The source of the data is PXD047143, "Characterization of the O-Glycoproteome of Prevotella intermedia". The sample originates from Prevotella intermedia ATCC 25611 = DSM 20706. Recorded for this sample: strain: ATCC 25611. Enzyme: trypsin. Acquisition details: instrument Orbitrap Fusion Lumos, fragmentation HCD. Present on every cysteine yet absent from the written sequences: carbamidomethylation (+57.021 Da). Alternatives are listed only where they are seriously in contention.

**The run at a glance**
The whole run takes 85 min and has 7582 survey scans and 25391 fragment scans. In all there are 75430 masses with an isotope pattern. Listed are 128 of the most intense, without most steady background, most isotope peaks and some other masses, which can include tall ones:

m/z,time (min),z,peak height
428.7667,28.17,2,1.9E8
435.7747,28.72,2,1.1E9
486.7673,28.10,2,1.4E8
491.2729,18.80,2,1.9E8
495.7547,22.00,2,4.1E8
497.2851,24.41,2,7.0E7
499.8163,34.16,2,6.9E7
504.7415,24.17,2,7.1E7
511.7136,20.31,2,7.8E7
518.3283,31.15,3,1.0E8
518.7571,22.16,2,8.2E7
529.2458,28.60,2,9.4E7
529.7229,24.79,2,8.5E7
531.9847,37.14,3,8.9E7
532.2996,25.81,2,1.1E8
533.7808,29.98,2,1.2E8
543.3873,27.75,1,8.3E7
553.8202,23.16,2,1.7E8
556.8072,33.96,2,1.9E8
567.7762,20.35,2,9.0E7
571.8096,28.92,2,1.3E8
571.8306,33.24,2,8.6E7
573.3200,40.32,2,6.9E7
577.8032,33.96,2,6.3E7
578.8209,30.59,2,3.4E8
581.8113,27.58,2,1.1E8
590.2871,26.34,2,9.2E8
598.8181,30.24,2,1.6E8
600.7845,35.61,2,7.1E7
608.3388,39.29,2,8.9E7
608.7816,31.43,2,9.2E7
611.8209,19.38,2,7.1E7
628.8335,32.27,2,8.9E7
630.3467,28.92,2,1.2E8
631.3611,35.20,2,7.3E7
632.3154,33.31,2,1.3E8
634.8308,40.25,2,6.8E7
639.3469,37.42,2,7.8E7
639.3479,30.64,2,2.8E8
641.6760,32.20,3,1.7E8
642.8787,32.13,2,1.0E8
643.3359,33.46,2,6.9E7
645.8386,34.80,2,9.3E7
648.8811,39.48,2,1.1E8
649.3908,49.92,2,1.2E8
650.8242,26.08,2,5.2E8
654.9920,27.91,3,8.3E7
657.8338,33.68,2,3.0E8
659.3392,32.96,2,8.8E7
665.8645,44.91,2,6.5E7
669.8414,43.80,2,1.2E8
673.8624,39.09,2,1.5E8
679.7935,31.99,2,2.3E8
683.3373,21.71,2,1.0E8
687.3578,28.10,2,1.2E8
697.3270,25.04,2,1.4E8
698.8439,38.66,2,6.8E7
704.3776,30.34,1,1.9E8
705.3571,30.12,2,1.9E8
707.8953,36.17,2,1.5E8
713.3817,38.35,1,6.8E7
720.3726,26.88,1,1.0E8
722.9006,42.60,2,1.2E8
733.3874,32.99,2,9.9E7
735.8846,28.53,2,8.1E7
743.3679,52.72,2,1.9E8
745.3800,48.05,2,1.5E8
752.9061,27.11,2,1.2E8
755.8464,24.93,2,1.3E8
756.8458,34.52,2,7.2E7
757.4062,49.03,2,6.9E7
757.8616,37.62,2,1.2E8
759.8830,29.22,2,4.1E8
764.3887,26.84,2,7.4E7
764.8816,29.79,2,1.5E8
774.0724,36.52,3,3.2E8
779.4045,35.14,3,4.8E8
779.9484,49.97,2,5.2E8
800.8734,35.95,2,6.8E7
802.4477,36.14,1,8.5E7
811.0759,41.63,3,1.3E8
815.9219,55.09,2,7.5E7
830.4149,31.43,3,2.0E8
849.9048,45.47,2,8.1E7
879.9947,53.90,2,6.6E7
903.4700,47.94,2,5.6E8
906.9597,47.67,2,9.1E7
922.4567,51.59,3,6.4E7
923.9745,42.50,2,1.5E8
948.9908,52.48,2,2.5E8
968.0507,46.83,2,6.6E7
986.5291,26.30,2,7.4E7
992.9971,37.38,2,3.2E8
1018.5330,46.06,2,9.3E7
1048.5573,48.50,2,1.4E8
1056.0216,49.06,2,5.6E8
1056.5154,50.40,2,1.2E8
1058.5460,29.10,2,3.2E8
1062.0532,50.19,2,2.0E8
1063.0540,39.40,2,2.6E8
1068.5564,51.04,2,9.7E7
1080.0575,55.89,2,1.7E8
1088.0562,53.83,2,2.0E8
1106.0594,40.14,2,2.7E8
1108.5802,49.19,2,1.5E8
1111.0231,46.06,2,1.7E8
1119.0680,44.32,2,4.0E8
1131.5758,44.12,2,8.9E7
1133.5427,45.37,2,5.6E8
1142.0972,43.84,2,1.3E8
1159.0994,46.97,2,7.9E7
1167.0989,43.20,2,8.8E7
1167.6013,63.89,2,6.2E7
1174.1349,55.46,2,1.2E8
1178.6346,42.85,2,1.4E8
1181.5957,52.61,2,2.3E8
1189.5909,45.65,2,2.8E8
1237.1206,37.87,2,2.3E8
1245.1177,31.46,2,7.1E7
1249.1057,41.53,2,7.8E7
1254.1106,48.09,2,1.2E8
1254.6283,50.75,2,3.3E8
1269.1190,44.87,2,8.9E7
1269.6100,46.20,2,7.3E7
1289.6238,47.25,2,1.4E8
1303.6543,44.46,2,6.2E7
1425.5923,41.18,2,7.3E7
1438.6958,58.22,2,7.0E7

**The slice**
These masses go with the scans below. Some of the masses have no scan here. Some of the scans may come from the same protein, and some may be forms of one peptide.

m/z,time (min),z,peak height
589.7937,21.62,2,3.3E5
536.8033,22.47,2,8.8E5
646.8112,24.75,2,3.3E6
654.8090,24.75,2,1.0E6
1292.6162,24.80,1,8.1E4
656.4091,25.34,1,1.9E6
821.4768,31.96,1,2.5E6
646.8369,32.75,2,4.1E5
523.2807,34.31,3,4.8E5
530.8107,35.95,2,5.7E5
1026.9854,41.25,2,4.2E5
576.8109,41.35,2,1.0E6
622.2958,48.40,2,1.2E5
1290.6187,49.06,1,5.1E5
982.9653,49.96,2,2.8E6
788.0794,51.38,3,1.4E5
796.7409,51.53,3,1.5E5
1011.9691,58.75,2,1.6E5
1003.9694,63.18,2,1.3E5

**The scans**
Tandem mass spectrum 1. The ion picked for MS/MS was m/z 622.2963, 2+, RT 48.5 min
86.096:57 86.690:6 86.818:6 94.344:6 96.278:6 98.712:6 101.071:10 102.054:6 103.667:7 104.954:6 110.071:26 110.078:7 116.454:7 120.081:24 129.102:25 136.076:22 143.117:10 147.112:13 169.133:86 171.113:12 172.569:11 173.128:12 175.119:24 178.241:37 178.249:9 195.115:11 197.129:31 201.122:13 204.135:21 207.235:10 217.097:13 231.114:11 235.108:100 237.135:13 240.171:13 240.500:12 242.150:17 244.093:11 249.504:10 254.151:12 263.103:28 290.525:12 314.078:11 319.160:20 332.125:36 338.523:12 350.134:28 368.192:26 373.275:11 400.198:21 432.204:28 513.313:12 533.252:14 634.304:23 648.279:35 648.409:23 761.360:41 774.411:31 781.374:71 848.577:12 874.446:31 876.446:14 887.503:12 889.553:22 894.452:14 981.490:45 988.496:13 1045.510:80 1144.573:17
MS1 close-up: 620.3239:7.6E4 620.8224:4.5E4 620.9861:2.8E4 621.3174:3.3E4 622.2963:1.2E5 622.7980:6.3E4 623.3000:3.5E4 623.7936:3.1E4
Assigned peaks: {"a2+": 235.108, "y7+": 781.374, "L/I immonium": 86.096, "y9+": 981.490, "b3-H2O+": 332.125, "b2+": 263.103, "b3+": 350.134, "y1-H2O+": 129.102, "F immonium": 120.081, "y6+": 634.304, "y2+": 204.135, "y3+": 319.160, "y8-H2O+": 876.446, "y8+": 894.452, "y5+": 533.252, "y1+": 147.112}
Suggested sequence: DFSLFTDVDGK (almost certain)
From: Chaperone protein HtpG (CTM62_12300, A0A2D3LAA5)

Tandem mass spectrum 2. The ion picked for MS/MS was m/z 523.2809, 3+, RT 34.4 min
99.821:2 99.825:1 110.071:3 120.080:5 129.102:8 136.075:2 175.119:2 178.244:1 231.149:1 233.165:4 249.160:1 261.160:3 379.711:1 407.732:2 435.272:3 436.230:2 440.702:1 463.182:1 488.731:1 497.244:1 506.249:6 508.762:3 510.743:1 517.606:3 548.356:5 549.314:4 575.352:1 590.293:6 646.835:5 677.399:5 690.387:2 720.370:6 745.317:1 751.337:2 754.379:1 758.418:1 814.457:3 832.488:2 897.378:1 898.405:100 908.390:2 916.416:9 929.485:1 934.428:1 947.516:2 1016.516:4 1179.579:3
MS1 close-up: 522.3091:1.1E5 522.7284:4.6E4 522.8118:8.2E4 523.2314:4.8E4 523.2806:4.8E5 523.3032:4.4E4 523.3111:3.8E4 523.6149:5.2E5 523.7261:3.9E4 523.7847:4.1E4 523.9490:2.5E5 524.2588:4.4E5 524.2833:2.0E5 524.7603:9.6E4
Assigned peaks: {"y9++": 590.293, "y11++": 720.370, "y10++": 646.835, "y4+": 548.356, "y5+": 677.399, "F immonium": 120.080, "y8+": 1016.516, "y8++": 508.762, "y9+": 1179.579, "H immonium": 110.071, "y6+": 814.457, "y3+": 435.272, "p-NH3+++": 517.606, "y1+": 175.119, "Y immonium": 136.075, "y6++": 407.732, "b6+": 754.379, "b8++": 510.743, "y7+": 929.485}
Suggested sequence: KFLYSDHEIFLR (almost certain)
From: Chaperone protein HtpG (CTM62_12300, A0A2D3LAA5)

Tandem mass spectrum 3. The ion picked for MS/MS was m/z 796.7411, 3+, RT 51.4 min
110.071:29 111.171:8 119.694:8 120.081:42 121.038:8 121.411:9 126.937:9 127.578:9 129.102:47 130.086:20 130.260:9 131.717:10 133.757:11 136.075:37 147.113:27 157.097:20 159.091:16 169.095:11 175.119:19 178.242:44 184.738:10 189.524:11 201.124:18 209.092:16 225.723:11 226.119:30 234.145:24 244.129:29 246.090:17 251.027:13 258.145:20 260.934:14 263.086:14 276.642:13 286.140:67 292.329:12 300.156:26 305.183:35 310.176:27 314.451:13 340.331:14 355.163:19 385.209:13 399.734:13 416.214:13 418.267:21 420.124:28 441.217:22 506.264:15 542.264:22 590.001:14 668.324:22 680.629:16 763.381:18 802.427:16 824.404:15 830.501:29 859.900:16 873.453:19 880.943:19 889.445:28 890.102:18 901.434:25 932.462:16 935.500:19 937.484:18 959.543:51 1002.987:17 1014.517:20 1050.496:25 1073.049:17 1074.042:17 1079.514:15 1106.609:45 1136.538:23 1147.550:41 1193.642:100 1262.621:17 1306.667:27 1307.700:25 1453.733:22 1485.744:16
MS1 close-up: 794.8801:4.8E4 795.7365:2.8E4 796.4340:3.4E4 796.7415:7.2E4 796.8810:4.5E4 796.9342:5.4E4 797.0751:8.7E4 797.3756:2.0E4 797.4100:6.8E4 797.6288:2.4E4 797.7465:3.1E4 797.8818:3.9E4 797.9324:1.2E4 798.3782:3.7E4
Assigned peaks: {"y1-H2O+": 129.102, "F immonium": 120.081, "Y immonium": 136.075, "b2-H2O+": 226.119, "H immonium": 110.071, "b2+": 244.129, "b17++": 889.445, "y12+": 1306.667, "y1+": 147.113, "y2+": 234.145, "y10+": 1136.538, "y13+": 1453.733, "y1-NH3+": 130.086, "y16++": 880.943, "b9+": 935.500, "y17++": 937.484, "y20++": 1073.049, "y8+": 932.462, "y9+": 1079.514, "y15++": 824.404, "AEAI internal": 385.209}
Suggested sequence: DKAEAIIGHFGLGFYSAFMVSK (almost certain)
From: Chaperone protein HtpG (CTM62_12300, A0A2D3LAA5)

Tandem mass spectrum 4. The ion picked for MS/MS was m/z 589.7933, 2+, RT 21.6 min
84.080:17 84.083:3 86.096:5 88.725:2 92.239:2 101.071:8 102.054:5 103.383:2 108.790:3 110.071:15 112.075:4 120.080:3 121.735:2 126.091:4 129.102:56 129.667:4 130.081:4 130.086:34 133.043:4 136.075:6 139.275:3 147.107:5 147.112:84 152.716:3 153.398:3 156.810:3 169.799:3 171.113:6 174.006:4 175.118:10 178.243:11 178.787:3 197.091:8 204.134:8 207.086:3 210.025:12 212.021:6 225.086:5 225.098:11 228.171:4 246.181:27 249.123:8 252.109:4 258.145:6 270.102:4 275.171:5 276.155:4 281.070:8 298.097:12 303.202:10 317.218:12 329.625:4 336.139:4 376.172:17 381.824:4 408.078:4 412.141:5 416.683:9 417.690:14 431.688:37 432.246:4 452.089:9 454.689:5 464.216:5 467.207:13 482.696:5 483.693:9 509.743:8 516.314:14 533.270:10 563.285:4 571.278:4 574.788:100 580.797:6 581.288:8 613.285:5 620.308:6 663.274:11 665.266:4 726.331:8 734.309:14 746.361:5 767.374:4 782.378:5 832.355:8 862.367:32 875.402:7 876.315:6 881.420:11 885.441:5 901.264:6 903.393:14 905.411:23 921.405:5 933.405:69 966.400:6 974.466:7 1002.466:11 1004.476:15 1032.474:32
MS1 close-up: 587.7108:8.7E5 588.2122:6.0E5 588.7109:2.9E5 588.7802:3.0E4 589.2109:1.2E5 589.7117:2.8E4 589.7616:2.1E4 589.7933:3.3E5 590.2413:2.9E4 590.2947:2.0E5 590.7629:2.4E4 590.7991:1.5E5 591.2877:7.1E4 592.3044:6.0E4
Assigned peaks: {"y1+": 147.112, "b8+": 933.405, "y1-H2O+": 129.102, "b7++": 431.688, "y1-NH3+": 130.086, "b7+": 862.367, "b9+": 1032.474, "y2+": 246.181, "a8+": 905.411, "K-NH3 immonium": 84.080, "a9+": 1004.476, "b6+": 734.309, "y5+": 516.314, "b8++": 467.207, "y3+": 317.218, "b5+": 663.274, "y9++": 533.270, "a2+": 249.123, "Q immonium": 101.071, "Y immonium": 136.075, "y8-NH3+": 885.441, "y7+": 746.361, "y2-H2O+": 228.171}
Suggested sequence: [Delta:H(2)C(2)]-SYRDDAQAVK (highly likely)
From: Chaperone protein HtpG (CTM62_12300, A0A2D3LAA5)

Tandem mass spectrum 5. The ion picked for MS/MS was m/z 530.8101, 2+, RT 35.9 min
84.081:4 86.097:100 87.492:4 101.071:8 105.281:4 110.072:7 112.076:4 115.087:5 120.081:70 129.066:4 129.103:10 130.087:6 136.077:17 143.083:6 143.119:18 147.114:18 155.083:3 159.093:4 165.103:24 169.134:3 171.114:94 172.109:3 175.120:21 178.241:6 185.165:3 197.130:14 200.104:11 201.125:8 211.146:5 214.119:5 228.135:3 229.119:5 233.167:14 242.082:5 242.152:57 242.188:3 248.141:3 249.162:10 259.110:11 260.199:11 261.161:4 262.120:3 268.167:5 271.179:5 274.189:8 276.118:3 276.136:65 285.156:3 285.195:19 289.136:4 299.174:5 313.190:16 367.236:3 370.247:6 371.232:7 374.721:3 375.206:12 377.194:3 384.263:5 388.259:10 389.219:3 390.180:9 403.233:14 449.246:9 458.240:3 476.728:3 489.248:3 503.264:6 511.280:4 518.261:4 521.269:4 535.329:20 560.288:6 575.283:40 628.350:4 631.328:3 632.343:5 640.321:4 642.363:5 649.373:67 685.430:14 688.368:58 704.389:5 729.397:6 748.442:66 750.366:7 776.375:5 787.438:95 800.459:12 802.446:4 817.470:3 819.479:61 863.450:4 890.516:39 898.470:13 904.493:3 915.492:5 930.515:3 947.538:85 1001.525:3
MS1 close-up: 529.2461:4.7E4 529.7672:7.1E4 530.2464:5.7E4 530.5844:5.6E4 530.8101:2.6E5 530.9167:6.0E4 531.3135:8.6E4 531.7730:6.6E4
Assigned peaks: {"L/I immonium": 86.097, "b2+": 171.114, "y9+": 947.538, "F immonium": 120.081, "y5+": 649.373, "y6+": 748.442, "y7+": 819.479, "b3+": 242.152, "y8+": 890.516, "y4+": 535.329, "a4+": 285.195, "a2+": 143.119, "y1+": 147.114, "b4+": 313.190, "y2+": 260.199, "GAA internal": 200.104, "y1-H2O+": 129.103, "y3+": 388.259, "NFQ internal": 390.180, "Q immonium": 101.071, "y3-NH3+": 371.232, "y1-NH3+": 130.087, "AA internal": 143.083, "NFQL internal": 503.264, "y3-H2O+": 370.247, "AA-CO internal": 115.087, "VN internal": 214.119, "GAAV internal": 299.174, "y5-NH3+": 632.343, "y7-NH3+": 802.446, "K-NH3 immonium": 84.081, "GA internal": 129.066, "NF internal": 262.120, "y9-NH3+": 930.515, "y6++": 374.721, "AVN internal": 285.156, "y2-H2O+": 242.188, "FQL internal": 389.219, "VNFQ internal": 489.248}
Suggested sequence: LGAAVNFQLK (almost certain)
From: peptide chain release factor N(5)-glutamine methyltransferase (prmC, A0A2M8M8L2)
Likely co-fragmented peptide: FQVIGDIDR, 2+, precursor 531.78. Ions: y1+ 175.120, b2+ 276.136, b3+ 375.206, y3+ 403.233, y4+ 518.261, y5+ 575.283, y6+ 688.368, y7+ 787.438, y8+ 915.492

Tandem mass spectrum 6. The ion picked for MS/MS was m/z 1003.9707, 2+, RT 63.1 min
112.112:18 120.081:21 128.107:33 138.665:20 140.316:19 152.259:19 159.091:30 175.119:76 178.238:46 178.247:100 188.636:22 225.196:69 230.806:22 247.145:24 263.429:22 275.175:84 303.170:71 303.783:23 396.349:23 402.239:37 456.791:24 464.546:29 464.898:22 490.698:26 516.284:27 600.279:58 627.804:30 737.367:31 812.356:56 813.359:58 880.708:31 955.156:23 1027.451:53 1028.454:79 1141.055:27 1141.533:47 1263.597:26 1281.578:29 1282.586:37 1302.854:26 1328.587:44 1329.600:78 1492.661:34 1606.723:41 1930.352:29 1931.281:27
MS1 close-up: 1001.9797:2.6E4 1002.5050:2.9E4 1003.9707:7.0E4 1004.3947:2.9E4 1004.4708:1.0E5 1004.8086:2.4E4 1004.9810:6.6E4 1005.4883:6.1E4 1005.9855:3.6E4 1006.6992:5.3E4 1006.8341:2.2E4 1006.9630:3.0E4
Assigned peaks: {"a2+": 275.175, "y1+": 175.119, "b2+": 303.170, "y6+ iso1": 813.359, "y4+": 600.279, "y6+": 812.356, "y8+": 1027.451, "y11+": 1328.587, "b3+": 402.239, "a1+": 128.107, "b4+": 516.284, "F immonium": 120.081}
Suggested sequence: [Acetyl]-LFVNYGMLSQPDFYDR (highly likely)
From: Chaperone protein HtpG (CTM62_12300, A0A2D3LAA5)

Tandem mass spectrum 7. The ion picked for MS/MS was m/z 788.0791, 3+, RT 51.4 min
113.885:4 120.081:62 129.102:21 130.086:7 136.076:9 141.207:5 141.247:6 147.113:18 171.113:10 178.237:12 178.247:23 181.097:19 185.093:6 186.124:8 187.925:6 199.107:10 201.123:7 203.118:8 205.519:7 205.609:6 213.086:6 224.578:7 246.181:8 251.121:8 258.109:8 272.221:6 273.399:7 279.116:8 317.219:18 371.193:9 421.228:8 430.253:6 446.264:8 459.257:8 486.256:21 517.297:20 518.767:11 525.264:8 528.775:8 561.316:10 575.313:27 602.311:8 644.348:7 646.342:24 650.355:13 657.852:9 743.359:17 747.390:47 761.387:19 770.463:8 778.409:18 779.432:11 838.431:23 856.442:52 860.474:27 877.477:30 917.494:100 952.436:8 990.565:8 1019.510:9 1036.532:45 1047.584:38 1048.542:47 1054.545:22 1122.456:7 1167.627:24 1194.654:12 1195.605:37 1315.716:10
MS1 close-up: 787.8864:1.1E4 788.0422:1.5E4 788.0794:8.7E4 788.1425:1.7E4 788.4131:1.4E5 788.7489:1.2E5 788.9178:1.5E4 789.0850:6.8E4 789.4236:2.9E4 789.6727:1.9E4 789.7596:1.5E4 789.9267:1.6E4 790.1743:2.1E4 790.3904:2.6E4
Assigned peaks: {"y9+": 917.494, "F immonium": 120.081, "b8+": 856.442, "y7+": 747.390, "y10+": 1048.542, "b10-H2O+": 1036.532, "y11+": 1195.605, "y8+": 860.474, "b11-H2O++": 575.313, "y6+": 646.342, "b11+": 1167.627, "b8-H2O+": 838.431, "b10+": 1054.545, "IKED internal": 486.256, "y1-H2O+": 129.102, "y5+": 517.297, "PT-H2O internal": 181.097, "y3+": 317.219, "y1+": 147.113, "b7+": 743.359, "b10-H2O++": 518.767, "PT internal": 199.107, "GL internal": 171.113, "b12++": 657.852, "b4+": 371.193, "b3+": 258.109, "FM internal": 279.116, "y4+": 446.264, "PTLF internal": 459.257, "FM-CO internal": 251.121, "y2+": 246.181, "y1-NH3+": 130.086}
Suggested sequence: EGAIKEDIPTLFMGLTEAEAVK (almost certain)
From: UDP-glucose 6-dehydrogenase (CTI18_09370, A0A2G8IDA7)

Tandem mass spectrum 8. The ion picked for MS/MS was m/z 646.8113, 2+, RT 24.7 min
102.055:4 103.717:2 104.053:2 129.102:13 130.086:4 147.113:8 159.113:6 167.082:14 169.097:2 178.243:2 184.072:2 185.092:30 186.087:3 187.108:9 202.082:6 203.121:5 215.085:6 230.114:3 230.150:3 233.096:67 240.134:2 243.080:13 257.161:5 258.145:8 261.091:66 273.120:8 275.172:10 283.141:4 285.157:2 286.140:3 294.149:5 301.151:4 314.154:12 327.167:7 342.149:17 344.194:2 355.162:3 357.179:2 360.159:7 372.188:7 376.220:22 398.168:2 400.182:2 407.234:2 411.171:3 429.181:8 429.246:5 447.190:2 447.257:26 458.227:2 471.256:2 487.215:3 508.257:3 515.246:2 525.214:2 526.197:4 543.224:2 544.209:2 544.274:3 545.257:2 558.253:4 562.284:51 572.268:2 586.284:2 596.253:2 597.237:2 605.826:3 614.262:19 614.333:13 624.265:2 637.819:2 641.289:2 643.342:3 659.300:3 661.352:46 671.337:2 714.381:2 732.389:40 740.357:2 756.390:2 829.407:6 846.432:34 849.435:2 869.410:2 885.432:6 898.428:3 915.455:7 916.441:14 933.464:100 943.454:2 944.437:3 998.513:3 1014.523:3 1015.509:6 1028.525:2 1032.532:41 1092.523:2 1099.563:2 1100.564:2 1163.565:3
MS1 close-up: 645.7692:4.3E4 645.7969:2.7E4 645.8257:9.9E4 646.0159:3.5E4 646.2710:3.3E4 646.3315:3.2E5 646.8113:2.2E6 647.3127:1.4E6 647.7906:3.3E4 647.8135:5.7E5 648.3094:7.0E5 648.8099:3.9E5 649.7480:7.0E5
Assigned peaks: {"y9+": 933.464, "a2+": 233.096, "b2+": 261.091, "y5+": 562.284, "y6+": 661.352, "y10+": 1032.532, "y7+": 732.389, "y8+": 846.432, "y4+": 447.257, "y3+": 376.220, "b6-H2O+": 614.262, "b3-H2O+": 342.149, "y9-NH3+": 916.441, "b2-H2O+": 243.080, "y1-H2O+": 129.102, "y2+": 275.172, "VS internal": 187.108, "y1+": 147.113, "b4-H2O+": 429.181, "y2-NH3+": 258.145, "SNA internal": 273.120, "y9-H2O+": 915.455, "VSNA internal": 372.188, "b3+": 360.159, "SN internal": 202.082, "VS-CO internal": 159.113, "y8-NH3+": 829.407, "y10-NH3+": 1015.509, "y4-H2O+": 429.246, "y2-H2O+": 257.161, "y1-NH3+": 130.086, "VSN internal": 301.151, "VSN-H2O internal": 283.141, "a1+": 102.055, "y5-H2O+": 544.274, "AVD internal": 286.140, "y6-H2O+": 643.342, "y10-NH3++": 508.257, "y10-H2O+": 1014.523, "y11+": 1163.565, "TQ internal": 230.114, "NA internal": 186.087, "y5-NH3+": 545.257, "M immonium": 104.053, "AVDA internal": 357.179, "b4+": 447.190, "NAV internal": 285.157, "b5-H2O+": 543.224, "b5-NH3+": 544.209, "SN-H2O internal": 184.072, "NAVD internal": 400.182, "y7-H2O+": 714.381, "y9-H2O++": 458.227, "VS-H2O internal": 169.097}
Suggested sequence: EMVSNAVDATQK (almost certain)
From: Chaperone protein HtpG (CTM62_12300, A0A2D3LAA5)
Likely co-fragmented peptide: KANELEAEIM[Oxidation]K, 2+, precursor 646.33. Ions: y2+ 294.149, y3+ 407.234, b7+ 756.390, y7+ 849.435, b8+ 885.432, b9+ 998.513, y9+ 1092.523

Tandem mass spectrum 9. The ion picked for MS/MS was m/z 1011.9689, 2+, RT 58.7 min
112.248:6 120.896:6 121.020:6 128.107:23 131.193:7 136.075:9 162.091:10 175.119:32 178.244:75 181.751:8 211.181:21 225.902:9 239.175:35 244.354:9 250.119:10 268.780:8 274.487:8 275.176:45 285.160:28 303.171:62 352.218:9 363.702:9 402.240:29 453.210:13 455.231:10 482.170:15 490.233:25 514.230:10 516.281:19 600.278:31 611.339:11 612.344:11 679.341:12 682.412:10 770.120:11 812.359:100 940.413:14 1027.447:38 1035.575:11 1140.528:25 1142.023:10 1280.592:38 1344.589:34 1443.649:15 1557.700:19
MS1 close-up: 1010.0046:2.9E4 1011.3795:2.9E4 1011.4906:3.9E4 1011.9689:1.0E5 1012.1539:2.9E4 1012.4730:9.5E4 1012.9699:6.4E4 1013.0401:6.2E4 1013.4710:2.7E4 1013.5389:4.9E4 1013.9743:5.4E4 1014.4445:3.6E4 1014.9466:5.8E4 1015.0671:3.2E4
Compared with scan 6, the neutral mass is about 16.00 Da heavier. Recurring here: that scan's b2+, b3+, b4+, y1+, y4+, y6+ and y8+. Moved by the same mass: scan 6's y11+ to 1344.589.
Assigned peaks: {"y6+": 812.359, "b2+": 303.171, "a2+": 275.176, "y8+": 1027.447, "y11-CH4SO+": 1280.592, "y11+": 1344.589, "y1+": 175.119, "y4+": 600.278, "b3+": 402.240, "b2-H2O+": 285.160, "y9+": 1140.528, "a1+": 128.107, "y13-CH4SO+": 1557.700, "b4+": 516.281, "y12-CH4SO+": 1443.649, "NYGM[Oxidation] internal": 482.170, "y7+": 940.413, "y3+": 453.210, "b5+": 679.341, "y8++": 514.230, "Y immonium": 136.075}
Suggested sequence: [Acetyl]-LFVNYGM[Oxidation]LSQPDFYDR (highly likely)
From: Chaperone protein HtpG (CTM62_12300, A0A2D3LAA5)

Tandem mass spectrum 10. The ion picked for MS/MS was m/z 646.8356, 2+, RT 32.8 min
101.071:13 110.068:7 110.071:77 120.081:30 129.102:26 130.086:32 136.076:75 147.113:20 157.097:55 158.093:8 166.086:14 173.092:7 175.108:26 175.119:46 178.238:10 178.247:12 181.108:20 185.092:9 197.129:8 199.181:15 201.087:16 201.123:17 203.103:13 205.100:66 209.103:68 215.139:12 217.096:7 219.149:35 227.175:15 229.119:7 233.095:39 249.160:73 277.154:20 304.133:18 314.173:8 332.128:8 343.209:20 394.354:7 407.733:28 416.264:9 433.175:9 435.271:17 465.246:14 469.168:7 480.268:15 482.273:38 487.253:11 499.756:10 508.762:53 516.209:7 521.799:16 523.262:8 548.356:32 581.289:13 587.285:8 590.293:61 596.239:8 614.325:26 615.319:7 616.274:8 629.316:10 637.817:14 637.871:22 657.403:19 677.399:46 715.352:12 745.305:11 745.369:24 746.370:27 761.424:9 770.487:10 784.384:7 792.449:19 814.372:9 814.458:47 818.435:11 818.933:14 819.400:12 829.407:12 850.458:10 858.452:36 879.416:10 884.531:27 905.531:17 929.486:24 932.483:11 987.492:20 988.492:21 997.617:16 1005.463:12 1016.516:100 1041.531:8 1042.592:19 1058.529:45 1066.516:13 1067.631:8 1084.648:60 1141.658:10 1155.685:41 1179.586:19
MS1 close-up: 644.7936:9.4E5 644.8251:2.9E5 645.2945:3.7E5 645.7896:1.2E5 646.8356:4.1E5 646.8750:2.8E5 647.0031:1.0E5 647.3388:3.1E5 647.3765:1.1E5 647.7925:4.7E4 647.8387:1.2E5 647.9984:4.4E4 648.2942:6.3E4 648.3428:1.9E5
Compared with scan 2, this peptide measures about 275.16 Da lighter. The peaks in common include that scan's y5+, y6+, y6++, y7+, y8+, y8++, y9+ and y9++.
Assigned peaks: {"y8+": 1016.516, "H immonium": 110.071, "Y immonium": 136.076, "a2+": 249.160, "y9++": 590.293, "y8++": 508.762, "y6+": 814.458, "y1+": 175.119, "y5+": 677.399, "y4+": 548.356, "F immonium": 120.081, "y6++": 407.733, "y7+": 929.486, "b2+": 277.154, "y9+": 1179.586, "y3+": 435.271, "y7++": 465.246, "y9-H2O++": 581.289, "b8+": 1005.463, "y8-H2O++": 499.756, "b5+": 616.274, "y1-NH3+": 158.093, "SDHE internal": 469.168}
Suggested sequence: LYSDHEIFLR (almost certain)
From: Chaperone protein HtpG (CTM62_12300, A0A2D3LAA5)

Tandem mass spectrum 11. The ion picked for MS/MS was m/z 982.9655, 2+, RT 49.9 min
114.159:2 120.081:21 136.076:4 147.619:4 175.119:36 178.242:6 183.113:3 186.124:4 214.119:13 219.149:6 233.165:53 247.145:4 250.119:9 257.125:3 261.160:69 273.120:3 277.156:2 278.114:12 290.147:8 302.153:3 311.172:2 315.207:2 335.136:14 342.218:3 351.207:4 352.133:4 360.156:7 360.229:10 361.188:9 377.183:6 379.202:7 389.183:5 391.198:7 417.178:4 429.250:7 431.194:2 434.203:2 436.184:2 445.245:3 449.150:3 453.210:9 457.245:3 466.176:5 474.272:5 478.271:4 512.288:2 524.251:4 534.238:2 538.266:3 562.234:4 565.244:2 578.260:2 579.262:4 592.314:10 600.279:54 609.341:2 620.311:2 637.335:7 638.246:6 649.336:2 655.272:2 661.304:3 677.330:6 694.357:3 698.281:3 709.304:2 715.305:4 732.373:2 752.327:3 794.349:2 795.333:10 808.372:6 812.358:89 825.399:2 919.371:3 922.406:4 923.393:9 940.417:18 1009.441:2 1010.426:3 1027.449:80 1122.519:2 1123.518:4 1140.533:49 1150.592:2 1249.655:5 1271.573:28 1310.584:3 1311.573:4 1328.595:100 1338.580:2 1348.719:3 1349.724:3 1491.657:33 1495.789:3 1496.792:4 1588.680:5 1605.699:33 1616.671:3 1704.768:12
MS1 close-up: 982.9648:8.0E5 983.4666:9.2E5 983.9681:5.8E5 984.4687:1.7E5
Against scan 6, the neutral mass is about 42.01 Da lighter. The peaks in common include scan 6's y1+, y4+, y6+, y8+ and y11+. Moved by the same mass: scan 6's b2+ to 261.160, b3+ to 360.229, b4+ to 474.272.
Assigned peaks: {"y11+": 1328.595, "y6+": 812.358, "y8+": 1027.449, "b2+": 261.160, "y4+": 600.279, "a2+": 233.165, "y9+": 1140.533, "y1+": 175.119, "y12+": 1491.657, "y13+": 1605.699, "y10+": 1271.573, "F immonium": 120.081, "y7+": 940.417, "NYG internal": 335.136, "VN internal": 214.119, "NY internal": 278.114, "y14+": 1704.768, "y6-NH3+": 795.333, "b3+": 360.229, "NY-CO internal": 250.119, "y3+": 453.210, "y7-NH3+": 923.393, "FVN internal": 361.188, "y2+": 290.147, "PDF internal": 360.156, "b5+": 637.335, "b6-NH3+": 677.330, "VNY internal": 377.183, "FV-CO internal": 219.149, "b7-NH3+": 808.372, "PDFYD internal": 638.246, "NYGM internal": 466.176, "b4+": 474.272, "y13-NH3+": 1588.680, "GMLS internal": 389.183, "y5+": 715.305, "y11-NH3+": 1311.573, "y7-H2O+": 922.406, "Y immonium": 136.076, "FVNY internal": 524.251, "FV internal": 247.145, "YGM internal": 352.133, "VN-CO internal": 186.124, "b4-NH3+": 457.245, "y11-H2O+": 1310.584, "b3-H2O+": 342.218, "y8-NH3+": 1010.426, "b6+": 694.357, "GML internal": 302.153, "y5-NH3+": 698.281, "y2-NH3+": 273.120, "b5-NH3+": 620.311, "y8-H2O+": 1009.441, "a5+": 609.341, "y9-H2O+": 1122.519, "y6-H2O+": 794.349, "y3-NH3+": 436.184, "VNYG internal": 434.203, "b7+": 825.399}
Suggested sequence: LFVNYGMLSQPDFYDR (almost certain)
From: Chaperone protein HtpG (CTM62_12300, A0A2D3LAA5)

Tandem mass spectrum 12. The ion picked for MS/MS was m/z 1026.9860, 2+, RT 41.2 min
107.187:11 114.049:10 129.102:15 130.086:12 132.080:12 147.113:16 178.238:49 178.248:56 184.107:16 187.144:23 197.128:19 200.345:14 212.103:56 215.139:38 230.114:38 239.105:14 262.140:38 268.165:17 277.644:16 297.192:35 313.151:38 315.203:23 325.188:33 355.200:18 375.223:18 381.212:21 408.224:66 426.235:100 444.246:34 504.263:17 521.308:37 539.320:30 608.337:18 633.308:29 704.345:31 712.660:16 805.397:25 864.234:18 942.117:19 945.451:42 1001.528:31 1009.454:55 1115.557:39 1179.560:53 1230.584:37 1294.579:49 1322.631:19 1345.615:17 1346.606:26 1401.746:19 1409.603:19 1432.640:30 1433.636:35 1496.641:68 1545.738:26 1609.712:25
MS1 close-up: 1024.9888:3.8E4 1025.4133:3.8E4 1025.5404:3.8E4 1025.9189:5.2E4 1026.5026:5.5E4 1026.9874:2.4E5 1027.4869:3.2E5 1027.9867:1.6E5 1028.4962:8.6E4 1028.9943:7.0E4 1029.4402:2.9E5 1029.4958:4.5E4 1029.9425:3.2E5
Assigned peaks: {"b5-H2O+": 426.235, "y14+": 1496.641, "b3-H2O+": 212.103, "y9+": 1009.454, "y11+": 1179.560, "y12+": 1294.579, "y9-CH4SO+": 945.451, "y11-CH4SO+": 1115.557, "y2+": 262.140, "TL internal": 215.139, "b3+": 230.114, "y12-CH4SO+": 1230.584, "y14-CH4SO+ iso1": 1433.636, "b5+": 444.246, "b4-H2O+": 325.188, "y6+": 704.345, "b6-H2O+": 539.320, "y14-CH4SO+": 1432.640, "y5+": 633.308, "y7+": 805.397, "y15+": 1609.712, "TL-CO internal": 187.144, "y13+": 1409.603, "TL-H2O internal": 197.128, "y3+": 375.223, "y13-CH4SO+": 1345.615, "y4+": 504.263, "y1+": 147.113, "y1-H2O+": 129.102, "y1-NH3+": 130.086}
Suggested sequence: AGTLTISDN[Deamidated]GIGM[Oxidation]TAEEIDK (almost certain)
From: Chaperone protein HtpG (CTM62_12300, A0A2D3LAA5)

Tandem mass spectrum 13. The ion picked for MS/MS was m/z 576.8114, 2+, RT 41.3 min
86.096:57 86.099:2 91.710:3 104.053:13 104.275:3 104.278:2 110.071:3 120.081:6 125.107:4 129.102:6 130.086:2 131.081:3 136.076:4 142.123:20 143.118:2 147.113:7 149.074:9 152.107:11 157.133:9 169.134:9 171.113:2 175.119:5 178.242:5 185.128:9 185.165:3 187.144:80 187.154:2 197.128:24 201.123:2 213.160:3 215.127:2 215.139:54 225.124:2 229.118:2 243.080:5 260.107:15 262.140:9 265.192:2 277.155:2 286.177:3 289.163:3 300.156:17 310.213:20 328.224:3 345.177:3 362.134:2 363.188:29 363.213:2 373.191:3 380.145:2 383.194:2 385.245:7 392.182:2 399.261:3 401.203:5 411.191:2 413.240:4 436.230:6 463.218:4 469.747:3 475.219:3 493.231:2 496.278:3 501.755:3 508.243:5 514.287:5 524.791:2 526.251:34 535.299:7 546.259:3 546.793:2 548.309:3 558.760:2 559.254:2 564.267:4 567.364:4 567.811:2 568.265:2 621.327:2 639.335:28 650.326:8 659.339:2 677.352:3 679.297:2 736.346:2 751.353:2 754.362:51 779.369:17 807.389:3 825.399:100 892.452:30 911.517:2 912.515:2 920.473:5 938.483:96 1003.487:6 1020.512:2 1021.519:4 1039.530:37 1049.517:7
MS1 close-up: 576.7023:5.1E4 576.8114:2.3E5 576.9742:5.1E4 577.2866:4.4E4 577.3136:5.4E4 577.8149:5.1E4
Assigned peaks: {"y7+": 825.399, "y8+": 938.483, "a2+": 187.144, "L/I immonium": 86.096, "b2+": 215.139, "y6+": 754.362, "y9+": 1039.530, "y4+": 526.251, "y3+": 363.188, "y5+": 639.335, "b2-H2O+": 197.128, "b3-H2O+": 310.213, "LAD internal": 300.156, "LA internal": 185.128, "LA-CO internal": 157.133, "y2+": 262.140, "y1+": 147.113, "y1-H2O+": 129.102, "TLAD internal": 401.203, "y8-H2O+": 920.473, "b5+": 514.287, "y4-H2O+": 508.243, "ADIY internal": 463.218, "LADI internal": 413.240, "y9-H2O+": 1021.519, "Y immonium": 136.076, "y7-H2O+": 807.389, "b3+": 328.224, "y8++": 469.747, "b5-H2O+": 496.278, "TLA internal": 286.177, "y3-H2O+": 345.177, "b4+": 399.261, "DIY internal": 392.182, "IY internal": 277.155, "DI-CO internal": 201.123, "YTD internal": 380.145, "DI internal": 229.118, "p-H2O++": 567.811, "y1-NH3+": 130.086, "YTD-H2O internal": 362.134, "y6-H2O+": 736.346, "DIYT internal": 493.231, "y5-H2O+": 621.327}
Suggested sequence: LTLADIYTDK (almost certain)
From: peptide chain release factor N(5)-glutamine methyltransferase (prmC, A0A2M8M8L2)

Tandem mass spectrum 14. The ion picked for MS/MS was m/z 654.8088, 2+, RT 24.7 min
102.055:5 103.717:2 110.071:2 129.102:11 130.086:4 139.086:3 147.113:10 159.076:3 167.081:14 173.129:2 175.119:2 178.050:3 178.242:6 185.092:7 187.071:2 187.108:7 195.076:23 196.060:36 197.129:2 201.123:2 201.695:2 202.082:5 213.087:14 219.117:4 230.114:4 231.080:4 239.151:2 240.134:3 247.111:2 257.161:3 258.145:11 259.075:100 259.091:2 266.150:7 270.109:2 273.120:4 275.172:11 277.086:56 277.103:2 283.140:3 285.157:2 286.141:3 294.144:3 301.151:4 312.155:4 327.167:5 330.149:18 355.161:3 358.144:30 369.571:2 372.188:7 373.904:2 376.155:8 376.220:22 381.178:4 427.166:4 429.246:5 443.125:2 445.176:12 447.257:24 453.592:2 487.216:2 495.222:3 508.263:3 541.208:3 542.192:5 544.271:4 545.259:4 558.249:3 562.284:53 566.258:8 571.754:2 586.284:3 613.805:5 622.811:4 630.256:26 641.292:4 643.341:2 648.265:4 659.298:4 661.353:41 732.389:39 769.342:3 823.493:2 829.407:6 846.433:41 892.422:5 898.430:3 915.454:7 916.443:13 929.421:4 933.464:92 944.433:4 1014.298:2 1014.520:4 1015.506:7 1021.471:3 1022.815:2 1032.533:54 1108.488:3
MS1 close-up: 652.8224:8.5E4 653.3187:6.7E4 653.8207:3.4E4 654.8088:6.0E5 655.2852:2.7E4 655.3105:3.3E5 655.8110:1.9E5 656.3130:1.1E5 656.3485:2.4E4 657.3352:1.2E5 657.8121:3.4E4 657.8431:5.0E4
Relative to scan 8, the neutral mass is about 16.00 Da heavier. The peaks in common include scan 8's y3+, y4+, y5+, y6+, y7+, y8+, y9+ and y10+. Moved by the same mass: scan 8's b2+ to 277.086, b3+ to 376.155.
Assigned peaks: {"b2-H2O+": 259.075, "y9+": 933.464, "b2+": 277.086, "y10+": 1032.533, "y5+": 562.284, "y8+": 846.433, "y6+": 661.353, "y7+": 732.389, "b3-H2O+": 358.144, "b6-H2O+": 630.256, "y4+": 447.257, "y3+": 376.220, "b2-CH4SO+": 213.087, "y9-NH3+": 916.443, "b4-H2O+": 445.176, "y2-NH3+": 258.145, "y2+": 275.172, "y1-H2O+": 129.102, "y1+": 147.113, "b3+": 376.155, "y9-H2O+": 915.454, "VSNA internal": 372.188, "VS internal": 187.108, "y10-NH3+": 1015.506, "y8-NH3+": 829.407, "SN internal": 202.082, "y4-H2O+": 429.246, "a1+": 102.055, "M[Oxidation]V-CO internal": 219.117, "TQ internal": 230.114, "y1-NH3+": 130.086, "y5-H2O+": 544.271, "SNA internal": 273.120, "b3-CH4SO+": 312.155, "b6+": 648.265, "p-CH4SO++": 622.811, "VSN internal": 301.151, "y10-H2O+": 1014.520, "y5-NH3+": 545.259, "VSN-H2O internal": 283.140, "y2-H2O+": 257.161, "DA-CO internal": 159.076, "AVD internal": 286.141, "y6-H2O+": 643.341, "M[Oxidation]V internal": 247.111, "NAV internal": 285.157, "DA internal": 187.071}
Suggested sequence: EM[Oxidation]VSNAVDATQK (almost certain)
From: Chaperone protein HtpG (CTM62_12300, A0A2D3LAA5)

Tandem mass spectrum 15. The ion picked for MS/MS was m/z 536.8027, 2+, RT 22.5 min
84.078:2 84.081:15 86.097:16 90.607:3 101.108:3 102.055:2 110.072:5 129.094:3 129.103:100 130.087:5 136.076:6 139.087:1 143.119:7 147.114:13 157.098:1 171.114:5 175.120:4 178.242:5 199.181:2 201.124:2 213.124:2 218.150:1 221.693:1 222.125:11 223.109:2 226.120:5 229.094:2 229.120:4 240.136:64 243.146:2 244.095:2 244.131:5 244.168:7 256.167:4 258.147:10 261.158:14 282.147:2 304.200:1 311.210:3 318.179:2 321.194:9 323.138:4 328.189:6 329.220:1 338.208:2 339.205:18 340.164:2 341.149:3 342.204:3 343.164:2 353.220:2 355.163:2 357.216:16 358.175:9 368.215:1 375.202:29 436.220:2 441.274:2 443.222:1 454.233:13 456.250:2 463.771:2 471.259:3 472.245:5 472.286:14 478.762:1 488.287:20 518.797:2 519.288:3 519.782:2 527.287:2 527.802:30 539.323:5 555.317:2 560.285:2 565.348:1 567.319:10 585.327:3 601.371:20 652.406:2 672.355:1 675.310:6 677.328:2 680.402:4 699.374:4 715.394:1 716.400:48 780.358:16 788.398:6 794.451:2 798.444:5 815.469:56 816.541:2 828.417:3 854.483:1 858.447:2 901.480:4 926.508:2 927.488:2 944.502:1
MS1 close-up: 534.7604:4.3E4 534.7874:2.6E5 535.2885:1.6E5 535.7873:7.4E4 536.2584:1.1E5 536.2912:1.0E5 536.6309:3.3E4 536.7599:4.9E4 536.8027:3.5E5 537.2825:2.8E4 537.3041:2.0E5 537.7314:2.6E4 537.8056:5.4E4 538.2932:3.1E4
Assigned peaks: {"y1-H2O+": 129.103, "b2-H2O+": 240.136, "y7+": 815.469, "y6+": 716.400, "p-H2O++": 527.802, "y3+": 375.202, "y5+": 601.371, "y4+": 488.287, "b3-H2O+": 339.205, "L/I immonium": 86.097, "b3+": 357.216, "K-NH3 immonium": 84.081, "y8++": 472.286, "y2+": 261.158, "b4-H2O+": 454.233, "y1+": 147.114, "b5-H2O+": 567.319, "b2+": 258.147, "y3-NH3+": 358.175, "VDL internal": 328.189, "y7-NH3+": 798.444, "y1-NH3+": 130.087, "y2-NH3+": 244.131, "b4+": 472.245, "y6-NH3+": 699.374, "DL internal": 229.120, "b6-H2O+": 680.402, "y4-NH3+": 471.259, "DLI internal": 342.204, "K immonium": 101.108, "b5+": 585.327, "a1+": 102.055, "y8-NH3++": 463.771, "b7-H2O+": 794.451, "VDLI internal": 441.274, "b8+": 926.508, "NN internal": 229.094, "y2-H2O+": 243.146, "DLIN internal": 456.250, "DL-CO internal": 201.124, "a3+": 329.220}
Suggested sequence: EKVDLINNK (almost certain)
From: UDP-glucose 6-dehydrogenase (CTI18_09370, A0A2G8IDA7)

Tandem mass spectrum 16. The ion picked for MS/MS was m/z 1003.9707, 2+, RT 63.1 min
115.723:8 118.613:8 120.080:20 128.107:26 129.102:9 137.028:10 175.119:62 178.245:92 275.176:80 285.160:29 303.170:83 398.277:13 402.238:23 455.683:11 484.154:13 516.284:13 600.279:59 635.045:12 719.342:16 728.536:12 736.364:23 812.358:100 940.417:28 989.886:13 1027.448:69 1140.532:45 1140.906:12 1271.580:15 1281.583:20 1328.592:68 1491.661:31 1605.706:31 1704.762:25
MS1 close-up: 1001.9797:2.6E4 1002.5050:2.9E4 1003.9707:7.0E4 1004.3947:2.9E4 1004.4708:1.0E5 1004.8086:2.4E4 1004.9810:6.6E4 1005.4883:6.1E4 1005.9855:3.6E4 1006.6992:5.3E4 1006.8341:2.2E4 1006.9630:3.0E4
The same precursor as scan 6 and at about the same time. Recurring here: scan 6's b2+, b3+, b4+, y1+, y4+, y6+, y8+ and y11+.
Assigned peaks: {"y6+": 812.358, "b2+": 303.170, "a2+": 275.176, "y8+": 1027.448, "y11+": 1328.592, "y1+": 175.119, "y4+": 600.279, "y9+": 1140.532, "y12+": 1491.661, "y13+": 1605.706, "b2-H2O+": 285.160, "y7+": 940.417, "a1+": 128.107, "y14+": 1704.762, "b6+": 736.364, "b3+": 402.238, "F immonium": 120.080, "b6-NH3+": 719.342, "y10+": 1271.580, "b4+": 516.284}
Suggested sequence: [Acetyl]-LFVNYGMLSQPDFYDR (more likely than not)
From: Chaperone protein HtpG (CTM62_12300, A0A2D3LAA5), if the peptide is right

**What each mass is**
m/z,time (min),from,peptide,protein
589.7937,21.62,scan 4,[Delta:H(2)C(2)]-SYRDDAQAVK,Chaperone protein HtpG (A0A2D3LAA5)
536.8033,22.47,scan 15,EKVDLINNK,UDP-glucose 6-dehydrogenase (A0A2G8IDA7)
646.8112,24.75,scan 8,EMVSNAVDATQK,Chaperone protein HtpG (A0A2D3LAA5)
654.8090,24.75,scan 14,EM[Oxidation]VSNAVDATQK,Chaperone protein HtpG (A0A2D3LAA5)
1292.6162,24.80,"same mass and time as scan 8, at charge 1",EMVSNAVDATQK,Chaperone protein HtpG (A0A2D3LAA5)
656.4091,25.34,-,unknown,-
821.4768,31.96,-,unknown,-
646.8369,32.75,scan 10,LYSDHEIFLR,Chaperone protein HtpG (A0A2D3LAA5)
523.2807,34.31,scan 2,KFLYSDHEIFLR,Chaperone protein HtpG (A0A2D3LAA5)
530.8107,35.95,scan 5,LGAAVNFQLK,prmC
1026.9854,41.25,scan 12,AGTLTISDN[Deamidated]GIGM[Oxidation]TAEEIDK,Chaperone protein HtpG (A0A2D3LAA5)
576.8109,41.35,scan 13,LTLADIYTDK,prmC
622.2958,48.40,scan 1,DFSLFTDVDGK,Chaperone protein HtpG (A0A2D3LAA5)
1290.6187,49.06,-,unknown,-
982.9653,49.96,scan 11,LFVNYGMLSQPDFYDR,Chaperone protein HtpG (A0A2D3LAA5)
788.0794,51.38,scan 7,EGAIKEDIPTLFMGLTEAEAVK,UDP-glucose 6-dehydrogenase (A0A2G8IDA7)
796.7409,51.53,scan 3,DKAEAIIGHFGLGFYSAFMVSK,Chaperone protein HtpG (A0A2D3LAA5)
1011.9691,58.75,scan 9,[Acetyl]-LFVNYGM[Oxidation]LSQPDFYDR,Chaperone protein HtpG (A0A2D3LAA5)
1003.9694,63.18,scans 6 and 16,[Acetyl]-LFVNYGMLSQPDFYDR,Chaperone protein HtpG (A0A2D3LAA5)

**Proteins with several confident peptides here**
- Scans 1, 2, 3, 4, 6, 8, 9, 10, 11, 12 and 14: 8 peptides of Chaperone protein HtpG (CTM62_12300, A0A2D3LAA5). These scans cover residues 19-42, 69-88, 107-128, 136-145, 372-387 and 390-400 of its 685 residues. Scan 16 may belong here too.
- Scans 5 and 13: 2 peptides of peptide chain release factor N(5)-glutamine methyltransferase (prmC, A0A2M8M8L2). These scans cover residues 35-44 and 165-174 of its 287 residues.
- Scans 7 and 15: 2 peptides of UDP-glucose 6-dehydrogenase (CTI18_09370, A0A2G8IDA7). These scans cover residues 37-45 and 186-207 of its 416 residues.